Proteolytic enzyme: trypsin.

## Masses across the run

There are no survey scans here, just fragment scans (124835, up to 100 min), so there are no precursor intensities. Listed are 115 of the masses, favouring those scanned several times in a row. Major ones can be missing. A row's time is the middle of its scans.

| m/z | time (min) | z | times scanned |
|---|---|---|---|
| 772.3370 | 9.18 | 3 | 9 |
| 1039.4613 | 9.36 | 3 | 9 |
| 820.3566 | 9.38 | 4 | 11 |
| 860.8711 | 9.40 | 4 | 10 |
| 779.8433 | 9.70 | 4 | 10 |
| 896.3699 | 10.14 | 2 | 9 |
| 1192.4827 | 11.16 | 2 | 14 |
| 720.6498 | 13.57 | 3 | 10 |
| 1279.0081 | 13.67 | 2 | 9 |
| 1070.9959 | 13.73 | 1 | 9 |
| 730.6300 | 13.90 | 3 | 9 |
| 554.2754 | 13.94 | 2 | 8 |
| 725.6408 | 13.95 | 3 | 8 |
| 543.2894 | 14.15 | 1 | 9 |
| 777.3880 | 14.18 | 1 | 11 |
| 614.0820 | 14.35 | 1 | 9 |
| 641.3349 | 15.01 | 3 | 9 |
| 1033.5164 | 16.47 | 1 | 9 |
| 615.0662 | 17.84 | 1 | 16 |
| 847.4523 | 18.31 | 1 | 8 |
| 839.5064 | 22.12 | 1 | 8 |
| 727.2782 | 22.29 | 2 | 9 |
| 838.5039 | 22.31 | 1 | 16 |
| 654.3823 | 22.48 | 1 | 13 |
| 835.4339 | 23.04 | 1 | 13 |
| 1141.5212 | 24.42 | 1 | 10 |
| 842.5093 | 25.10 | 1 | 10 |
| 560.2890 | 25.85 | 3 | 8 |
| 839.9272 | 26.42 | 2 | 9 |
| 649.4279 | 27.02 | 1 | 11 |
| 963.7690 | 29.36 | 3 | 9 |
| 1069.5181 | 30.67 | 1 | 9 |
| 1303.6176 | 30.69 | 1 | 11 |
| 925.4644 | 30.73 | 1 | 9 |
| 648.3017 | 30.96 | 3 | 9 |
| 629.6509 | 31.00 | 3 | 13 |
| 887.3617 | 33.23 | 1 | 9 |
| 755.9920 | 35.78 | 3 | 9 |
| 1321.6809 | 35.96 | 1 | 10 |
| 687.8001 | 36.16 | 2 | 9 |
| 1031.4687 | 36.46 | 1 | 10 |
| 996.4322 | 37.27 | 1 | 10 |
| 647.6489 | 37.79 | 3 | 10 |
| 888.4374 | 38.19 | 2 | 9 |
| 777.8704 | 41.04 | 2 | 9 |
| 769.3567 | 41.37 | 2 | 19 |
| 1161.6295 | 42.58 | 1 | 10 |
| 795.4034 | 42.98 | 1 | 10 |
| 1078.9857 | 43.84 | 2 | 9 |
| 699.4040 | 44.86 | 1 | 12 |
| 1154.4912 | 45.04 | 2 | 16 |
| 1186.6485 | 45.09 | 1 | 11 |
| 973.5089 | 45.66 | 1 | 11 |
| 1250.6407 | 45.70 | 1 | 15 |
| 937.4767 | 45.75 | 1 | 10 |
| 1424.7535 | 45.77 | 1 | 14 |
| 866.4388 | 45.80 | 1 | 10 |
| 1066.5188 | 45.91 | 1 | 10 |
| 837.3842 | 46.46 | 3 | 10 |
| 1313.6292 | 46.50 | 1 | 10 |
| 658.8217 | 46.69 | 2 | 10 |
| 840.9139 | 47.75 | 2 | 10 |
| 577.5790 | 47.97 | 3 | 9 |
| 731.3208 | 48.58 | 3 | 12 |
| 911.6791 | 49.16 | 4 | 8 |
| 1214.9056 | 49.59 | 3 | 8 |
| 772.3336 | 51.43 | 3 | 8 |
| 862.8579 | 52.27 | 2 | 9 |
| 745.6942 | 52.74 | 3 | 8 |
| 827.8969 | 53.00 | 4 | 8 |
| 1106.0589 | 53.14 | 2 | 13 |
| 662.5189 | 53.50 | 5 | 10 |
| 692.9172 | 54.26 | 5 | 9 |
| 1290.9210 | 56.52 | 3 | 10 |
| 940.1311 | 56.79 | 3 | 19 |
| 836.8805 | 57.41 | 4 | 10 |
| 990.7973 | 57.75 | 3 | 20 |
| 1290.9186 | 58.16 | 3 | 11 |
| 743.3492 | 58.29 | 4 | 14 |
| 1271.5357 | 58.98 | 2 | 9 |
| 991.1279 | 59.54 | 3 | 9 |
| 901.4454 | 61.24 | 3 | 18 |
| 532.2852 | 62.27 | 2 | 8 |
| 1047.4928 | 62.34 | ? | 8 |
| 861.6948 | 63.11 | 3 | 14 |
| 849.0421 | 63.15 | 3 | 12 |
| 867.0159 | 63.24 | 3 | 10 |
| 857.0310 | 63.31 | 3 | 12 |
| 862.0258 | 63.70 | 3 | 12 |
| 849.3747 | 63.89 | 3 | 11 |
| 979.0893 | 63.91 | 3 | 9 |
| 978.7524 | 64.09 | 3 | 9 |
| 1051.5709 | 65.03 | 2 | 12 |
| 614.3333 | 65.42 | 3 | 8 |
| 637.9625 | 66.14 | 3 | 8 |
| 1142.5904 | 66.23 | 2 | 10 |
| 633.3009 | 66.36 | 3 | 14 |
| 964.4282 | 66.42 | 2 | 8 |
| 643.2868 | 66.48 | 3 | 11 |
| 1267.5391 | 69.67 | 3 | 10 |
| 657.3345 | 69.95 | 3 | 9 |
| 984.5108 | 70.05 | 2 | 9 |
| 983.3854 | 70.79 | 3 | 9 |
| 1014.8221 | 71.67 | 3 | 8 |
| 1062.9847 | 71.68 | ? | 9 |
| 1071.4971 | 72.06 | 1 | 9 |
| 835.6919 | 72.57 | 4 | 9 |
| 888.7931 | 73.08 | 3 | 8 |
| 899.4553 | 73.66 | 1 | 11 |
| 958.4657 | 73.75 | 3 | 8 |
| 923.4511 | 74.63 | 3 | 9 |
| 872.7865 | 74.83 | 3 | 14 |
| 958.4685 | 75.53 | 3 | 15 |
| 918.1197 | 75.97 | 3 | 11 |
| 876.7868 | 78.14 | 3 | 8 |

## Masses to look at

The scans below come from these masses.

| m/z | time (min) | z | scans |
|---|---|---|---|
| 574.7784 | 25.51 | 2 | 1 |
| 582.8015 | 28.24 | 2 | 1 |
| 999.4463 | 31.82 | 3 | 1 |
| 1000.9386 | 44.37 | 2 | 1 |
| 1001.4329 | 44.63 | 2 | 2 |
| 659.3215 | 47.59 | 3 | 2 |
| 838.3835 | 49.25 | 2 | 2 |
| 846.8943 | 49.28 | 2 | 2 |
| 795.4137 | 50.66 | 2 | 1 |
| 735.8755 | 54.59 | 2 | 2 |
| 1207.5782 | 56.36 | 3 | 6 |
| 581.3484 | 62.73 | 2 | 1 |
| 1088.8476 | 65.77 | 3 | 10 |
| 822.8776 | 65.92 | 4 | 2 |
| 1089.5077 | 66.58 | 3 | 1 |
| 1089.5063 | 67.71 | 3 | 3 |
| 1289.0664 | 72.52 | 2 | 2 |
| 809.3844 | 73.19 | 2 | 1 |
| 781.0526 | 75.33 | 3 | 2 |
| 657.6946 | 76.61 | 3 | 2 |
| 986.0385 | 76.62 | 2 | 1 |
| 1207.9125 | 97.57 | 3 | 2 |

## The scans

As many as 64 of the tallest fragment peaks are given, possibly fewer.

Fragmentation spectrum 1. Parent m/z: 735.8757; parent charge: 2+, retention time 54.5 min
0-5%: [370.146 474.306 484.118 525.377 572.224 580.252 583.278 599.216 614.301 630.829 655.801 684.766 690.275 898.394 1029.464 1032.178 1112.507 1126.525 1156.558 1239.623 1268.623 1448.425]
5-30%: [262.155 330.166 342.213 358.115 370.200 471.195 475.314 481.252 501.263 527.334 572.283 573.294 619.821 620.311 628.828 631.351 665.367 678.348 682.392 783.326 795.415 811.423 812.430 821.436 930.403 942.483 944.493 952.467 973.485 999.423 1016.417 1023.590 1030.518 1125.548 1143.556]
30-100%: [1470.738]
Fragment matches:
* 262.155 = y(2) +SR
* 474.306 = y(4) +IV
* 682.392 = y(6) +HA
* 942.483 = y(8) +ME
* 1143.556 = y(10) +NS
* 572.283 = y(10) 2+
* 628.828 = y(11) 2+ +I
* 678.348 = y(12) 2+ +V
* 527.334 = y(5)-H2O
* 665.367 = y(6)-NH3
* 1125.548 = y(10)-H2O
* 1126.525 = y(10)-NH3
* 1239.623 = y(11)-NH3
* 619.821 = y(11)-H2O 2+
* 620.311 = y(11)-NH3 2+
* 1470.738 = prec
Possible peptides:
1. DVINSMEHAIVSR (95%)

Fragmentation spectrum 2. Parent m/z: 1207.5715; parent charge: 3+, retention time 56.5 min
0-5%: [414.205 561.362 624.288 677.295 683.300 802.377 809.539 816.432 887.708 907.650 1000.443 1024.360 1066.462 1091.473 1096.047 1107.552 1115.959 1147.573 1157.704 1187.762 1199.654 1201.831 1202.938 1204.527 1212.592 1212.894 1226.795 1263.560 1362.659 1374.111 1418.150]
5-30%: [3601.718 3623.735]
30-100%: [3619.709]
Fragment matches:
* 561.362 = y(5)
* 1199.654 = y(11)
* 1096.047 = y(20) 2+
* 1418.150 = y(26) 2+
* 624.288 = b(6)-NH3
* 3619.709 = prec
Possible peptides:
1. VDNALQSGNSQESVTEQDSKDSTYSLSSTLTLSK selected as M+1 (20%)
2. VDN[+0.9840]ALQSGNSQESVTEQDSKDSTYSLSSTLTLSK (15%)
3. VDNALQSGN[+0.9840]SQESVTEQDSKDSTYSLSSTLTLSK (10%)
4. VDNALQ[+0.9840]SGNSQESVTEQDSKDSTYSLSSTLTLSK (10%)
5. something else (45%)

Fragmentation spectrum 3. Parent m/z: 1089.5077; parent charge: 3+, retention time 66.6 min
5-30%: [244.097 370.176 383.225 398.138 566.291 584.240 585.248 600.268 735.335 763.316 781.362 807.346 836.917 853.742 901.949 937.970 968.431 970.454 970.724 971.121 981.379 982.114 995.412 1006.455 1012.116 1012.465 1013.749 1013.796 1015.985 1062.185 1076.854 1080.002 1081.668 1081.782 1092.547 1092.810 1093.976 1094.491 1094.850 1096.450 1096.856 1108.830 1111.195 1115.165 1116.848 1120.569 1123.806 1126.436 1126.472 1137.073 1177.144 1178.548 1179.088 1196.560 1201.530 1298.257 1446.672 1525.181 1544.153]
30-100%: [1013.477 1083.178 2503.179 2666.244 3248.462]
Fragment matches: -
Possible peptides: unknown

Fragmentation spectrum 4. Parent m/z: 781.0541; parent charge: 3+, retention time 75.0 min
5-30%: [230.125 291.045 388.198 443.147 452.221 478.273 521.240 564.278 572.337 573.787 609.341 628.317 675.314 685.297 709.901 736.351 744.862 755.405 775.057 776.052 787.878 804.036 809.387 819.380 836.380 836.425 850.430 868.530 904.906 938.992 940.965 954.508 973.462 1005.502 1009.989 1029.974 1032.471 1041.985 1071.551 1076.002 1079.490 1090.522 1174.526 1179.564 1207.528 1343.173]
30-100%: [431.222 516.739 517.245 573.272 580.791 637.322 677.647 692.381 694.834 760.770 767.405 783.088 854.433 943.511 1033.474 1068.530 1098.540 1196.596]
Fragment matches:
* 609.341 = y(4)
* 767.405 = y(6) +GT
* 854.433 = y(7) +S
* 1068.530 = y(9) +DV
* 1196.596 = y(10) +Q
* 572.337 = b(5)
* 452.221 = b(8) 2+ +SDE
* 1032.471 = b(9) +E
* 516.739 = b(9) 2+
* 573.272 = b(10) 2+ +I
* 637.322 = b(11) 2+ +Q
* 694.834 = b(12) 2+ +D
* 787.878 = b(14) 2+ +VS
* 692.381 = y(5)-H2O
* 836.425 = y(7)-H2O
* 1179.564 = y(10)-NH3
* 564.278 = b(10)-H2O 2+
* 628.317 = b(11)-H2O 2+
* 775.057 = prec-H2O 3+
Possible peptides:
1. HHLLASDEEIQDVSGTWYLK (90%)

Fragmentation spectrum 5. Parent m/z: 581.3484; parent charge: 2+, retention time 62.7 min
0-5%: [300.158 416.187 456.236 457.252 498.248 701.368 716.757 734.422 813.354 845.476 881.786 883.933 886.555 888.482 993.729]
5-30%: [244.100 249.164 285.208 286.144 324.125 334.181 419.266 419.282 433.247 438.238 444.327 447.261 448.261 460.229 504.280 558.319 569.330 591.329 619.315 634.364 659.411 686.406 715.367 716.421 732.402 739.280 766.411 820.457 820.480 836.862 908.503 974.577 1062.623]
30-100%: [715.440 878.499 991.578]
Fragment matches:
* 715.440 = y(7)
* 878.499 = y(8) +Y
* 991.578 = y(9) +L
* 1062.623 = y(10) +A
* 447.261 = b(4)
* 504.280 = b(5) +G
* 419.266 = a(4)
* 300.158 = int DAL
* 433.247 = int LYGV
Possible peptides:
1. VALYGVDALIK (99%)

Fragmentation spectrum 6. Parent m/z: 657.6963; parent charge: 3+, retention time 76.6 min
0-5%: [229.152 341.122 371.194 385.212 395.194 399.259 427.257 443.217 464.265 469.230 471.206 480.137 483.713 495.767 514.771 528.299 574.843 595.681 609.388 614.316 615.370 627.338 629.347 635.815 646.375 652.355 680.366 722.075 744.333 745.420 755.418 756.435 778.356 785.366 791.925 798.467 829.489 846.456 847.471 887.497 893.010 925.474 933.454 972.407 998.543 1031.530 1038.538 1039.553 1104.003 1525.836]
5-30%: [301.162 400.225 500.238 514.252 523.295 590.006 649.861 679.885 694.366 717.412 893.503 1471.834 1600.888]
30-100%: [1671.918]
Fragment matches:
* 646.375 = y(6)
* 717.412 = y(7) +A
* 846.456 = y(8) +E
* 523.295 = y(10) 2+ +KA
* 615.370 = y(12) 2+ +AL
* 679.885 = y(13) 2+ +E
* 1471.834 = y(14) +L
* 1600.888 = y(15) +E
* 1671.918 = y(16) +A
* 893.010 = y(17) 2+ +I
* 371.194 = b(4)
* 500.238 = b(5) +E
* 528.299 = y(5)-NH3
* 629.347 = y(6)-NH3
* 791.925 = y(15)-H2O 2+
* 385.212 = int AIAE
* 427.257 = int IAEL
* 443.217 = int AELE
Possible peptides:
1. DAIAELEALKAEATAVLDK (99%)

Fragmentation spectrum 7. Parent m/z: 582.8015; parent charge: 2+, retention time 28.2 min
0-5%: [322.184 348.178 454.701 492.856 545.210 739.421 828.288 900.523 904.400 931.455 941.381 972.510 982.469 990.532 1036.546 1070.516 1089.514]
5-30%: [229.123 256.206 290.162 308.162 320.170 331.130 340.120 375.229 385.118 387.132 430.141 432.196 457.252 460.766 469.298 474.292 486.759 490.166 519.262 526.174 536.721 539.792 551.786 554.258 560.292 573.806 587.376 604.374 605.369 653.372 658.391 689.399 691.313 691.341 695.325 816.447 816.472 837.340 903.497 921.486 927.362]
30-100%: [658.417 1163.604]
Fragment matches:
* 375.229 = y(3) +EVK
* 474.292 = y(4) +V
* 587.376 = y(5) +I
* 658.417 = y(6) +A
* 903.497 = y(8) +NM
* 990.532 = y(9) +S
* 691.313 = b(7)
* 972.510 = y(9)-H2O
* 486.759 = y(9)-H2O 2+
* 490.166 = b(5)-NH3
* 573.806 = prec-H2O 2+
Possible peptides:
1. SSSNMAIVEVK (99%)

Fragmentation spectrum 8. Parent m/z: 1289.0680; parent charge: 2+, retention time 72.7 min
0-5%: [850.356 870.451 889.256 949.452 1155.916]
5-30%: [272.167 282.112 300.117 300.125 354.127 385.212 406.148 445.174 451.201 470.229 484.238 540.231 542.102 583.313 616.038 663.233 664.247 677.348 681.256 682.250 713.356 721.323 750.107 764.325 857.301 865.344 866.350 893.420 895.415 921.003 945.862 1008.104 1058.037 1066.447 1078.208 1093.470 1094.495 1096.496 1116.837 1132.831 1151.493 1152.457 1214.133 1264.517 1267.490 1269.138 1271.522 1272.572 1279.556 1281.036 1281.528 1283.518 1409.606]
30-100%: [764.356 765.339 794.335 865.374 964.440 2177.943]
Fragment matches: -
Possible peptides: no confident match

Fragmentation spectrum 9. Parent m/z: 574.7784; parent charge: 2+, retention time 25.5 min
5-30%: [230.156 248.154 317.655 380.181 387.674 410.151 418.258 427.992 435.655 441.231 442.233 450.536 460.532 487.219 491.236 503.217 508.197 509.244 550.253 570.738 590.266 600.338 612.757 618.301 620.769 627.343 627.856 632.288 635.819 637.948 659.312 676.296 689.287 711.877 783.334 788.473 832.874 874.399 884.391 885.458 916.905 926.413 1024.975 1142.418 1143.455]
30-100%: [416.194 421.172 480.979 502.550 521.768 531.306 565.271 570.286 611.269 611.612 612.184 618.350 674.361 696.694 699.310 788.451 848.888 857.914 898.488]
Fragment matches: -
Possible peptides: unassigned

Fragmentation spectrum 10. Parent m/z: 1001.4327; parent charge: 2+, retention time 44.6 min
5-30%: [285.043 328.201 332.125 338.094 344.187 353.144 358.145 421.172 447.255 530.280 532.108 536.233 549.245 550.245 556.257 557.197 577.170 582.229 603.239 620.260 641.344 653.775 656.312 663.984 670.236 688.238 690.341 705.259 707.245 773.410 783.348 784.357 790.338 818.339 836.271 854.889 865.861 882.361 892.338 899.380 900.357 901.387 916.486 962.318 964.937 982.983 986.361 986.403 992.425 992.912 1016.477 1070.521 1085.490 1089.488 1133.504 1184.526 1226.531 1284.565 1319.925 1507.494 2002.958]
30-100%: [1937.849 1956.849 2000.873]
Fragment matches: -
Possible peptides: no peptide assigned

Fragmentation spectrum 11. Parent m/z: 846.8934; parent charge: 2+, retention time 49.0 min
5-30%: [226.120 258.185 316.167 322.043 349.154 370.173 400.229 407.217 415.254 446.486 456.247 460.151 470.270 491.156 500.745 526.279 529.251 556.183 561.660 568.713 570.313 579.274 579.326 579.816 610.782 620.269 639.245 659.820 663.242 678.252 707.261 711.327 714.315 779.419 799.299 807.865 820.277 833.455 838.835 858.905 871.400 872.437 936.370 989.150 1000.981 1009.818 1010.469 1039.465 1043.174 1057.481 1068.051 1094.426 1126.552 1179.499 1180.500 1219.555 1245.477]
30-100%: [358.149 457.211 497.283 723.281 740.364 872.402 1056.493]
Fragment matches:
* 400.229 = y(4)
* 497.283 = y(5) +P
* 740.364 = y(7) +NE
* 871.400 = y(8) +M
* 1056.493 = y(10) +GQ
* 1219.555 = y(11) +Y
* 659.820 = y(12) 2+ +V
* 1039.465 = y(10)-NH3
* 1179.499 = b(10)-NH3
* 226.120 = int PGA
* 1180.500 = b(10)-NH3 isotope
Possible peptides:
1. C[+57.0215]TLVYGQMNEPPGAR (98%)

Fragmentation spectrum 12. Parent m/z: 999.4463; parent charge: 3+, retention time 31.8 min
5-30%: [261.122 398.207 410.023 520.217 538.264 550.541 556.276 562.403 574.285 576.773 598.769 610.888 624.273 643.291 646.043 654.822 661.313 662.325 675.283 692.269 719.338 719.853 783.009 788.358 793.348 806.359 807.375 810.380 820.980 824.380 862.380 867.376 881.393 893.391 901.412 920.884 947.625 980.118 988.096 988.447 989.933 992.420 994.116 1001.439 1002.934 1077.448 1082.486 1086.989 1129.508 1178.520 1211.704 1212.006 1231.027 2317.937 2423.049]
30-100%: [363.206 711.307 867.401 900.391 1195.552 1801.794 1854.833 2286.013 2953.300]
Fragment matches:
* 624.273 = y(5)
* 711.307 = y(6) +S
* 810.380 = y(7) +V
* 867.401 = y(8) +G
* 1195.552 = y(12)
* 654.822 = y(13) 2+ +L
* 1854.833 = y(19)
* 1001.439 = y(20) 2+ +F
* 1086.989 = y(23) 2+ +GGG
* 2423.049 = y(25) +SY
* 1212.006 = y(25) 2+
* 574.285 = b(6)
* 661.313 = b(7) +S
* 824.380 = b(8) +Y
* 881.393 = b(9) +G
* 1801.794 = b(19)
* 2286.013 = b(25)
* 793.348 = y(7)-NH3
* 1178.520 = y(12)-NH3
* 862.380 = y(17)-NH3 2+
* 398.207 = b(4)-H2O
* 556.276 = b(6)-H2O
* 806.359 = b(8)-H2O
Possible peptides:
1. LQSSSASYGGGFGGGSC[+57.0215]QLGGGR[+0.9840]GVSTC[+57.0215]STR (40%)
2. something else (60%)

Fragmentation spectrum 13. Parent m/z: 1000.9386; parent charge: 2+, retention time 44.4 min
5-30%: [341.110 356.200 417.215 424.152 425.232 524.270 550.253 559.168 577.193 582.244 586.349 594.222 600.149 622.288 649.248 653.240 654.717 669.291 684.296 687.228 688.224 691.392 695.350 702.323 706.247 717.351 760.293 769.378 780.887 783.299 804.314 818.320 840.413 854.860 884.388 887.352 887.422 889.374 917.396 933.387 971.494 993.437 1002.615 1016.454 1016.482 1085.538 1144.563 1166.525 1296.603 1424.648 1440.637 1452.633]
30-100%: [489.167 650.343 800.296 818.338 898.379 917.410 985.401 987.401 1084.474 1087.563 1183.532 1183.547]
Fragment matches:
* 898.379 = y(7)
* 985.401 = y(8) +S
* 1084.474 = y(9) +V
* 1183.547 = y(10) +V
* 1296.603 = y(11) +I
* 577.193 = b(5)
* 818.338 = b(7) +QI
* 917.410 = b(8) +V
* 1016.482 = b(9) +V
* 1452.633 = b(13)
* 1166.525 = y(10)-NH3
* 884.388 = y(15)-NH3 2+
* 687.228 = b(6)-H2O
* 688.224 = b(6)-NH3
* 1424.648 = a(13)
Possible peptides:
1. TDMDNQIVVSDYAQMDR (90%)

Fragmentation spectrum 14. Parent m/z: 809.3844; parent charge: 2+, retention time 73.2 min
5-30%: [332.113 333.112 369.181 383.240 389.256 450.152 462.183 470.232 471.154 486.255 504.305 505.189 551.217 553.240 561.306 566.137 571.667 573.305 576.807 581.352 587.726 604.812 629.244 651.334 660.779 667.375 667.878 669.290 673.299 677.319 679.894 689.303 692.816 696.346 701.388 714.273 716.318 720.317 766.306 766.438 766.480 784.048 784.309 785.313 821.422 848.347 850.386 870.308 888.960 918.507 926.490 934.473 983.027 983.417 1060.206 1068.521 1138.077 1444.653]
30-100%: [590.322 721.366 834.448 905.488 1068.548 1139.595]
Fragment matches:
* 389.256 = y(3) +LTR
* 590.322 = y(5) +SN
* 721.366 = y(6) +M
* 834.448 = y(7) +I
* 905.488 = y(8) +A
* 1068.548 = y(9) +Y
* 1139.595 = y(10) +A
* 332.113 = b(3) +SED
* 784.309 = b(7)
* 573.305 = y(5)-NH3
* 766.306 = b(7)-H2O
Possible peptides:
1. SEDFAYAIMSNLTR (99%)

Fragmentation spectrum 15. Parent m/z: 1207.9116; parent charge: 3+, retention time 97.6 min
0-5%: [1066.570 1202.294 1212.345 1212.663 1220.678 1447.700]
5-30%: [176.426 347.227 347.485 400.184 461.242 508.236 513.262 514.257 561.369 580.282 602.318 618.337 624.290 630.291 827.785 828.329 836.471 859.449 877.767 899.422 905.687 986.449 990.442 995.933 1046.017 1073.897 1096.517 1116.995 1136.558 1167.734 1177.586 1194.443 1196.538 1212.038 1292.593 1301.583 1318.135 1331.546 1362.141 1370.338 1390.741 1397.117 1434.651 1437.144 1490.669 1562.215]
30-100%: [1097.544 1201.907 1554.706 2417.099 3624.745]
Fragment matches:
* 347.227 = y(3) +LSK
* 561.369 = y(5) +LT
* 836.471 = y(8) +SST
* 859.449 = y(16) 2+
* 1046.017 = y(19) 2+ +EQ[+0.9840]D
* 1096.517 = y(20) 2+ +T
* 1318.135 = y(24) 2+
* 1490.669 = y(28) 2+
* 1554.706 = y(29) 2+ +Q
* 400.184 = b(4)
* 513.262 = b(5) +L
* 899.422 = b(9)
* 986.449 = b(10) +S
* 624.290 = b(6)-NH3
* 1201.907 = prec-NH3 3+
Possible peptides:
1. VDNALQSGNSQESVTEQ[+0.9840]DSKDSTYSLSSTLTLSK selected as M+1 (80%)
2. VDNALQSGNSQ[+0.9840]ESVTEQDSKDSTYSLSSTLTLSK selected as M+1 (5%)

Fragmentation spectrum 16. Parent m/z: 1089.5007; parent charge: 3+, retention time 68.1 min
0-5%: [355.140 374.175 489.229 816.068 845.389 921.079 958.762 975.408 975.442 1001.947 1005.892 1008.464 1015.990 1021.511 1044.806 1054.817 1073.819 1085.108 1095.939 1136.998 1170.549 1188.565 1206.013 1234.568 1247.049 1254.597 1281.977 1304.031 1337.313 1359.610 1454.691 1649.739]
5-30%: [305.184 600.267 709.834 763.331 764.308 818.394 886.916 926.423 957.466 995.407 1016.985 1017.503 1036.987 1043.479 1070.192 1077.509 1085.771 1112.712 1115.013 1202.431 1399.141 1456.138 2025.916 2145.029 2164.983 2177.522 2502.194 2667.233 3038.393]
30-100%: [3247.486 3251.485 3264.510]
Fragment matches:
* 305.184 = y(3) +SAK
* 845.389 = y(16) 2+
* 1016.985 = y(19) 2+ +TQ[+0.9840]I
* 2667.233 = y(24)
* 3038.393 = y(27) +ENQ
* 600.267 = b(5)
* 763.331 = b(6) +Y
* 1234.568 = b(10)
* 1008.464 = y(19)-NH3 2+
* 975.408 = b(8)-H2O
* 1115.013 = b(19)-NH3 2+
Possible peptides:
1. DIENQYETQITQ[+0.9840]IEHEVSSSGQEVQ[+0.9840]SSAK (10%)
2. DIENQYETQITQ[+0.9840]IEHEVSSSGQ[+0.9840]EVQSSAK (10%)
3. DIENQYETQITQIEHEVSSSGQEVQ[+0.9840]SSAK selected as M+1 (10%)
4. DIENQYETQITQIEHEVSSSGQ[+0.9840]EVQSSAK selected as M+1 (10%)
5. something else (60%)

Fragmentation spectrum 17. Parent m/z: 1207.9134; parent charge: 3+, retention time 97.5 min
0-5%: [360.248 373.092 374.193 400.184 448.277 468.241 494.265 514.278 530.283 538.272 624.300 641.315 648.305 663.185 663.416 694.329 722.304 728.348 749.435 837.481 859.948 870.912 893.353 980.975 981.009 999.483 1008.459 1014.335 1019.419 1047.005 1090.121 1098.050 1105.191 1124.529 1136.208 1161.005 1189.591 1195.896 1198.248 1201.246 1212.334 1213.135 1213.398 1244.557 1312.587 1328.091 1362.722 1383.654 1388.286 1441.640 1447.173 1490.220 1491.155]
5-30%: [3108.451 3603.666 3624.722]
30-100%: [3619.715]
Fragment matches:
* 448.277 = y(4)
* 749.435 = y(7) +STL
* 980.975 = y(18) 2+
* 1447.173 = y(27) 2+
* 3108.451 = y(29) +QS
* 1136.208 = y(32) 3+ +NAL
* 400.184 = b(4)
* 641.315 = b(6) +LQ
* 728.348 = b(7) +S
* 1244.557 = b(12)
* 1161.005 = b(22) 2+
* 624.300 = b(6)-NH3
Possible peptides:
1. VDNALQSGN[+0.9840]SQESVTEQDSKDSTYSLSSTLTLSK selected as M+1 (65%)
2. VDNALQSGNSQESVTEQ[+0.9840]DSKDSTYSLSSTLTLSK selected as M+1 (20%)
3. something else (15%)

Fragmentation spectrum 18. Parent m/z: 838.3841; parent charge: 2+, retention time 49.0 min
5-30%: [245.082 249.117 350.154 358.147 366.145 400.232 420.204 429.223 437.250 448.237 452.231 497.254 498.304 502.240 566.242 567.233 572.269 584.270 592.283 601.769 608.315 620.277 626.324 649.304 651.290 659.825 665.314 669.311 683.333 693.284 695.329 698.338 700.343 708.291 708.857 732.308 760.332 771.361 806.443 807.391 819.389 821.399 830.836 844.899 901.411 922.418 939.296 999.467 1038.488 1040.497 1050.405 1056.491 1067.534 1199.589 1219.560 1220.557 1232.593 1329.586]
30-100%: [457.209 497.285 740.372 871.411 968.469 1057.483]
Against scan 11, this peptide measures about 17.02 Da lighter. Recurring here: scan 11's y(4), y(5), y(7), y(8), y(10), y(11) and y(12) 2+.
Fragment matches:
* 400.232 = y(4)
* 497.285 = y(5) +P
* 626.324 = y(6) +E
* 740.372 = y(7) +N
* 871.411 = y(8) +M
* 999.467 = y(9) +Q
* 1056.491 = y(10) +G
* 1219.560 = y(11) +Y
* 659.825 = y(12) 2+ +V
* 358.147 = b(3) +C[+39.9949]TL
* 457.209 = b(4) +V
* 620.277 = b(5) +Y
* 608.315 = y(6)-H2O
* 1038.488 = y(10)-H2O
* 601.769 = y(11)-NH3 2+
* 592.283 = a(5)
* 1220.557 = y(11) isotope
Possible peptides:
1. C[+39.9949]TLVYGQMNEPPGAR (70%)
2. something else (30%)

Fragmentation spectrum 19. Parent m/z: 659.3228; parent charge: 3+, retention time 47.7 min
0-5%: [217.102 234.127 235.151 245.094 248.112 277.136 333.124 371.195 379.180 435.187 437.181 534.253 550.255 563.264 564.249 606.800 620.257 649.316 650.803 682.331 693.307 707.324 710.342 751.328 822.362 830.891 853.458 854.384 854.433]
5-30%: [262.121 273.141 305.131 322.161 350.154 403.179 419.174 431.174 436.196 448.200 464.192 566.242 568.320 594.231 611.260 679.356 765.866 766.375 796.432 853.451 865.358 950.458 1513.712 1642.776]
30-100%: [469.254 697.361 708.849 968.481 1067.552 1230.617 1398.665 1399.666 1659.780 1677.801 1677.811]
Fragment matches: -
Possible peptides: not identified

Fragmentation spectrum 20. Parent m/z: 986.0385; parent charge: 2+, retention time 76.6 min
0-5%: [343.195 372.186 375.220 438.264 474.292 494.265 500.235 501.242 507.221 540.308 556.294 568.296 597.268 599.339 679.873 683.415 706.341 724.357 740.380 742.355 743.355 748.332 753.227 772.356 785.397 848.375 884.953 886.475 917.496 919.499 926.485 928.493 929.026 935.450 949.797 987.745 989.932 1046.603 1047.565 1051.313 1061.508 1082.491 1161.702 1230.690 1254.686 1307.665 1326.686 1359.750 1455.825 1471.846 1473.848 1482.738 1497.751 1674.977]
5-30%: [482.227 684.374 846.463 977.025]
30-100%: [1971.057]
The same neutral mass as scan 6, in a different charge state and at about the same time. Shared peaks include scan 6's b(5), y(8), y(13) 2+ and y(14).
Fragment matches:
* 375.220 = y(3) +LDK
* 474.292 = y(4) +V
* 846.463 = y(8)
* 917.496 = y(9) +A
* 679.873 = y(13) 2+
* 1471.846 = y(14) +L
* 500.235 = b(5)
* 742.355 = b(7) +LE
* 926.485 = b(9) +AL
* 1497.751 = b(15)
* 919.499 = y(18)-H2O 2+
* 482.227 = b(5)-H2O
* 724.357 = b(7)-H2O
* 1307.665 = b(13)-H2O
* 740.380 = b(15)-H2O 2+
* 977.025 = prec-H2O 2+
* 1971.057 = prec
* 343.195 = int ATAV
Possible peptides:
1. DAIAELEALKAEATAVLDK (90%)

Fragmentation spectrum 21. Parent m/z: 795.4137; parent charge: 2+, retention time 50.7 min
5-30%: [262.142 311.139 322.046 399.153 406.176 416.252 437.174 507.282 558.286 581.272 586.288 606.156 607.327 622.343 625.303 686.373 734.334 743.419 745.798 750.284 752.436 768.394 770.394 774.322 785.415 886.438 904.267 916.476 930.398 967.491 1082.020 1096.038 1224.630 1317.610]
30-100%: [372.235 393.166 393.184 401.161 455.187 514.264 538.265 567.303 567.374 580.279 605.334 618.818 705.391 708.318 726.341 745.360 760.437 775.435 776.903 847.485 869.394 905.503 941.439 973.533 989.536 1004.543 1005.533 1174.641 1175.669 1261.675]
Fragment matches:
* 262.142 = y(2) +DK
* 393.184 = y(3) +M
* 605.334 = y(5) +IV
* 775.435 = y(7) +AV
* 1004.543 = y(10) +GTA
* 1174.641 = y(12) +GL
* 1261.675 = y(13) +S
* 586.288 = b(6)
* 886.438 = b(10)
* 622.343 = y(13)-H2O 2+
* 686.373 = y(14)-H2O 2+
* 311.139 = b(3)-H2O
* 399.153 = b(4)-NH3
* 455.187 = b(5)-H2O
* 625.303 = b(7)-H2O
* 726.341 = b(8)-H2O
* 869.394 = b(10)-NH3
* 967.491 = b(11)-H2O
* 558.286 = a(6)
Possible peptides:
1. EAQSGLGTAAVIVMDK (99%)

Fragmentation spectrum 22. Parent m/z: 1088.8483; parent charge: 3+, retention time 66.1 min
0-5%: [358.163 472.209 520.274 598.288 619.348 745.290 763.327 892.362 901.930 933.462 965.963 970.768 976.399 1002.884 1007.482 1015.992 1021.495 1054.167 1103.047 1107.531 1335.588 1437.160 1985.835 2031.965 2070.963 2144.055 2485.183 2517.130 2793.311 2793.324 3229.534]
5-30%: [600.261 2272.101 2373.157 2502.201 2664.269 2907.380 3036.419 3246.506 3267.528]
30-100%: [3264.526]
Fragment matches:
* 520.274 = y(5)
* 619.348 = y(6) +V
* 933.462 = y(9) +GQE
* 1107.531 = y(11) +SS
* 1015.992 = y(19) 2+
* 2144.055 = y(20) +I
* 2272.101 = y(21) +Q
* 2373.157 = y(22) +T
* 2502.201 = y(23) +E
* 2793.311 = y(25) +QY
* 2907.380 = y(26) +N
* 3036.419 = y(27) +E
* 358.163 = b(3) +DIE
* 472.209 = b(4) +N
* 600.261 = b(5) +Q
* 763.327 = b(6) +Y
* 892.362 = b(7) +E
* 1335.588 = b(11)
* 2070.963 = b(17)
* 2517.130 = b(22)
* 1437.160 = b(25) 2+ +EVQ
* 1007.482 = y(19)-NH3 2+
* 2485.183 = y(23)-NH3
* 976.399 = b(8)-NH3
* 3264.526 = prec
Possible peptides:
1. DIENQYETQITQIEHEVSSSGQEVQSSAK (99%)

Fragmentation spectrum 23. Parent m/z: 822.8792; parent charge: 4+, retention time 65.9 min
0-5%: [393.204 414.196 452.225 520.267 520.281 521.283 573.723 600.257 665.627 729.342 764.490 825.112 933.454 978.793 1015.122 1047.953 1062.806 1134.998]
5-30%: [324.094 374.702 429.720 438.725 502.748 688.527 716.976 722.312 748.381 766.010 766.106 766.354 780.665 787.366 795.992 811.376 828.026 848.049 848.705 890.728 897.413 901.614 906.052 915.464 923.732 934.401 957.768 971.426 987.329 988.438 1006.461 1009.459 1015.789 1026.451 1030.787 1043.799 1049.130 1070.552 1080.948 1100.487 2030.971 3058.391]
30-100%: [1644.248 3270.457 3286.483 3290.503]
Fragment matches:
* 520.267 = y(5)
* 748.381 = y(7) +EV
* 374.702 = y(7) 2+
* 438.725 = y(8) 2+ +Q
* 933.454 = y(9) +G
* 2030.971 = y(19)
* 600.257 = b(5)
* 1047.953 = b(17) 2+
* 1134.998 = b(19) 2+ +SS
* 429.720 = y(8)-H2O 2+
* 915.464 = y(9)-H2O
Possible peptides:
1. DIENQYETQITQIEHEVSSSGQEVQSSAK plus an aluminium ion in place of three protons (+23.958 Da), site not determined (40%)
2. something else (60%)

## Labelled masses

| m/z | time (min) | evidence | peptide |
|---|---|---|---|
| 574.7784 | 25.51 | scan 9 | unlabelled |
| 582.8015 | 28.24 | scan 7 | SSSNMAIVEVK |
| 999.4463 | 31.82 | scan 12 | LQSSSASYGGGFGGGSC[+57.0215]QLGGGR[+0.9840]GVSTC[+57.0215]STR (only a guess) |
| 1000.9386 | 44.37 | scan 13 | TDMDNQIVVSDYAQMDR |
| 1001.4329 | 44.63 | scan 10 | unlabelled |
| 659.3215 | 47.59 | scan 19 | unlabelled |
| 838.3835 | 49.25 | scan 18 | C[+39.9949]TLVYGQMNEPPGAR (uncertain) |
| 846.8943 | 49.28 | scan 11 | C[+57.0215]TLVYGQMNEPPGAR |
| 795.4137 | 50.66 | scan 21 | EAQSGLGTAAVIVMDK |
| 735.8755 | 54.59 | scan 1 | DVINSMEHAIVSR |
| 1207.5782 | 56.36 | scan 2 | VDNALQSGNSQESVTEQDSKDSTYSLSSTLTLSK selected as M+1 (only a guess) |
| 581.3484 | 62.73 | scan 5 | VALYGVDALIK |
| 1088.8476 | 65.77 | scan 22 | DIENQYETQITQIEHEVSSSGQEVQSSAK |
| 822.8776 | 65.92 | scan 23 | DIENQYETQITQIEHEVSSSGQEVQSSAK + an aluminium ion in place of three protons (+23.958 Da) (site open) (only a guess) |
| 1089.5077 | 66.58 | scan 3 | unlabelled |
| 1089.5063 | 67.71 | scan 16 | DIENQYETQITQ[+0.9840]IEHEVSSSGQEVQ[+0.9840]SSAK (only a guess) |
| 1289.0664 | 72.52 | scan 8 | unlabelled |
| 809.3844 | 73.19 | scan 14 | SEDFAYAIMSNLTR |
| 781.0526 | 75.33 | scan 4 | HHLLASDEEIQDVSGTWYLK |
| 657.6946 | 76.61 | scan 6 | DAIAELEALKAEATAVLDK |
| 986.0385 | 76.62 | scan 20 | DAIAELEALKAEATAVLDK |
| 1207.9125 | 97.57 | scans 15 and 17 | VDNALQSGNSQESVTEQ[+0.9840]DSKDSTYSLSSTLTLSK selected as M+1 (uncertain) |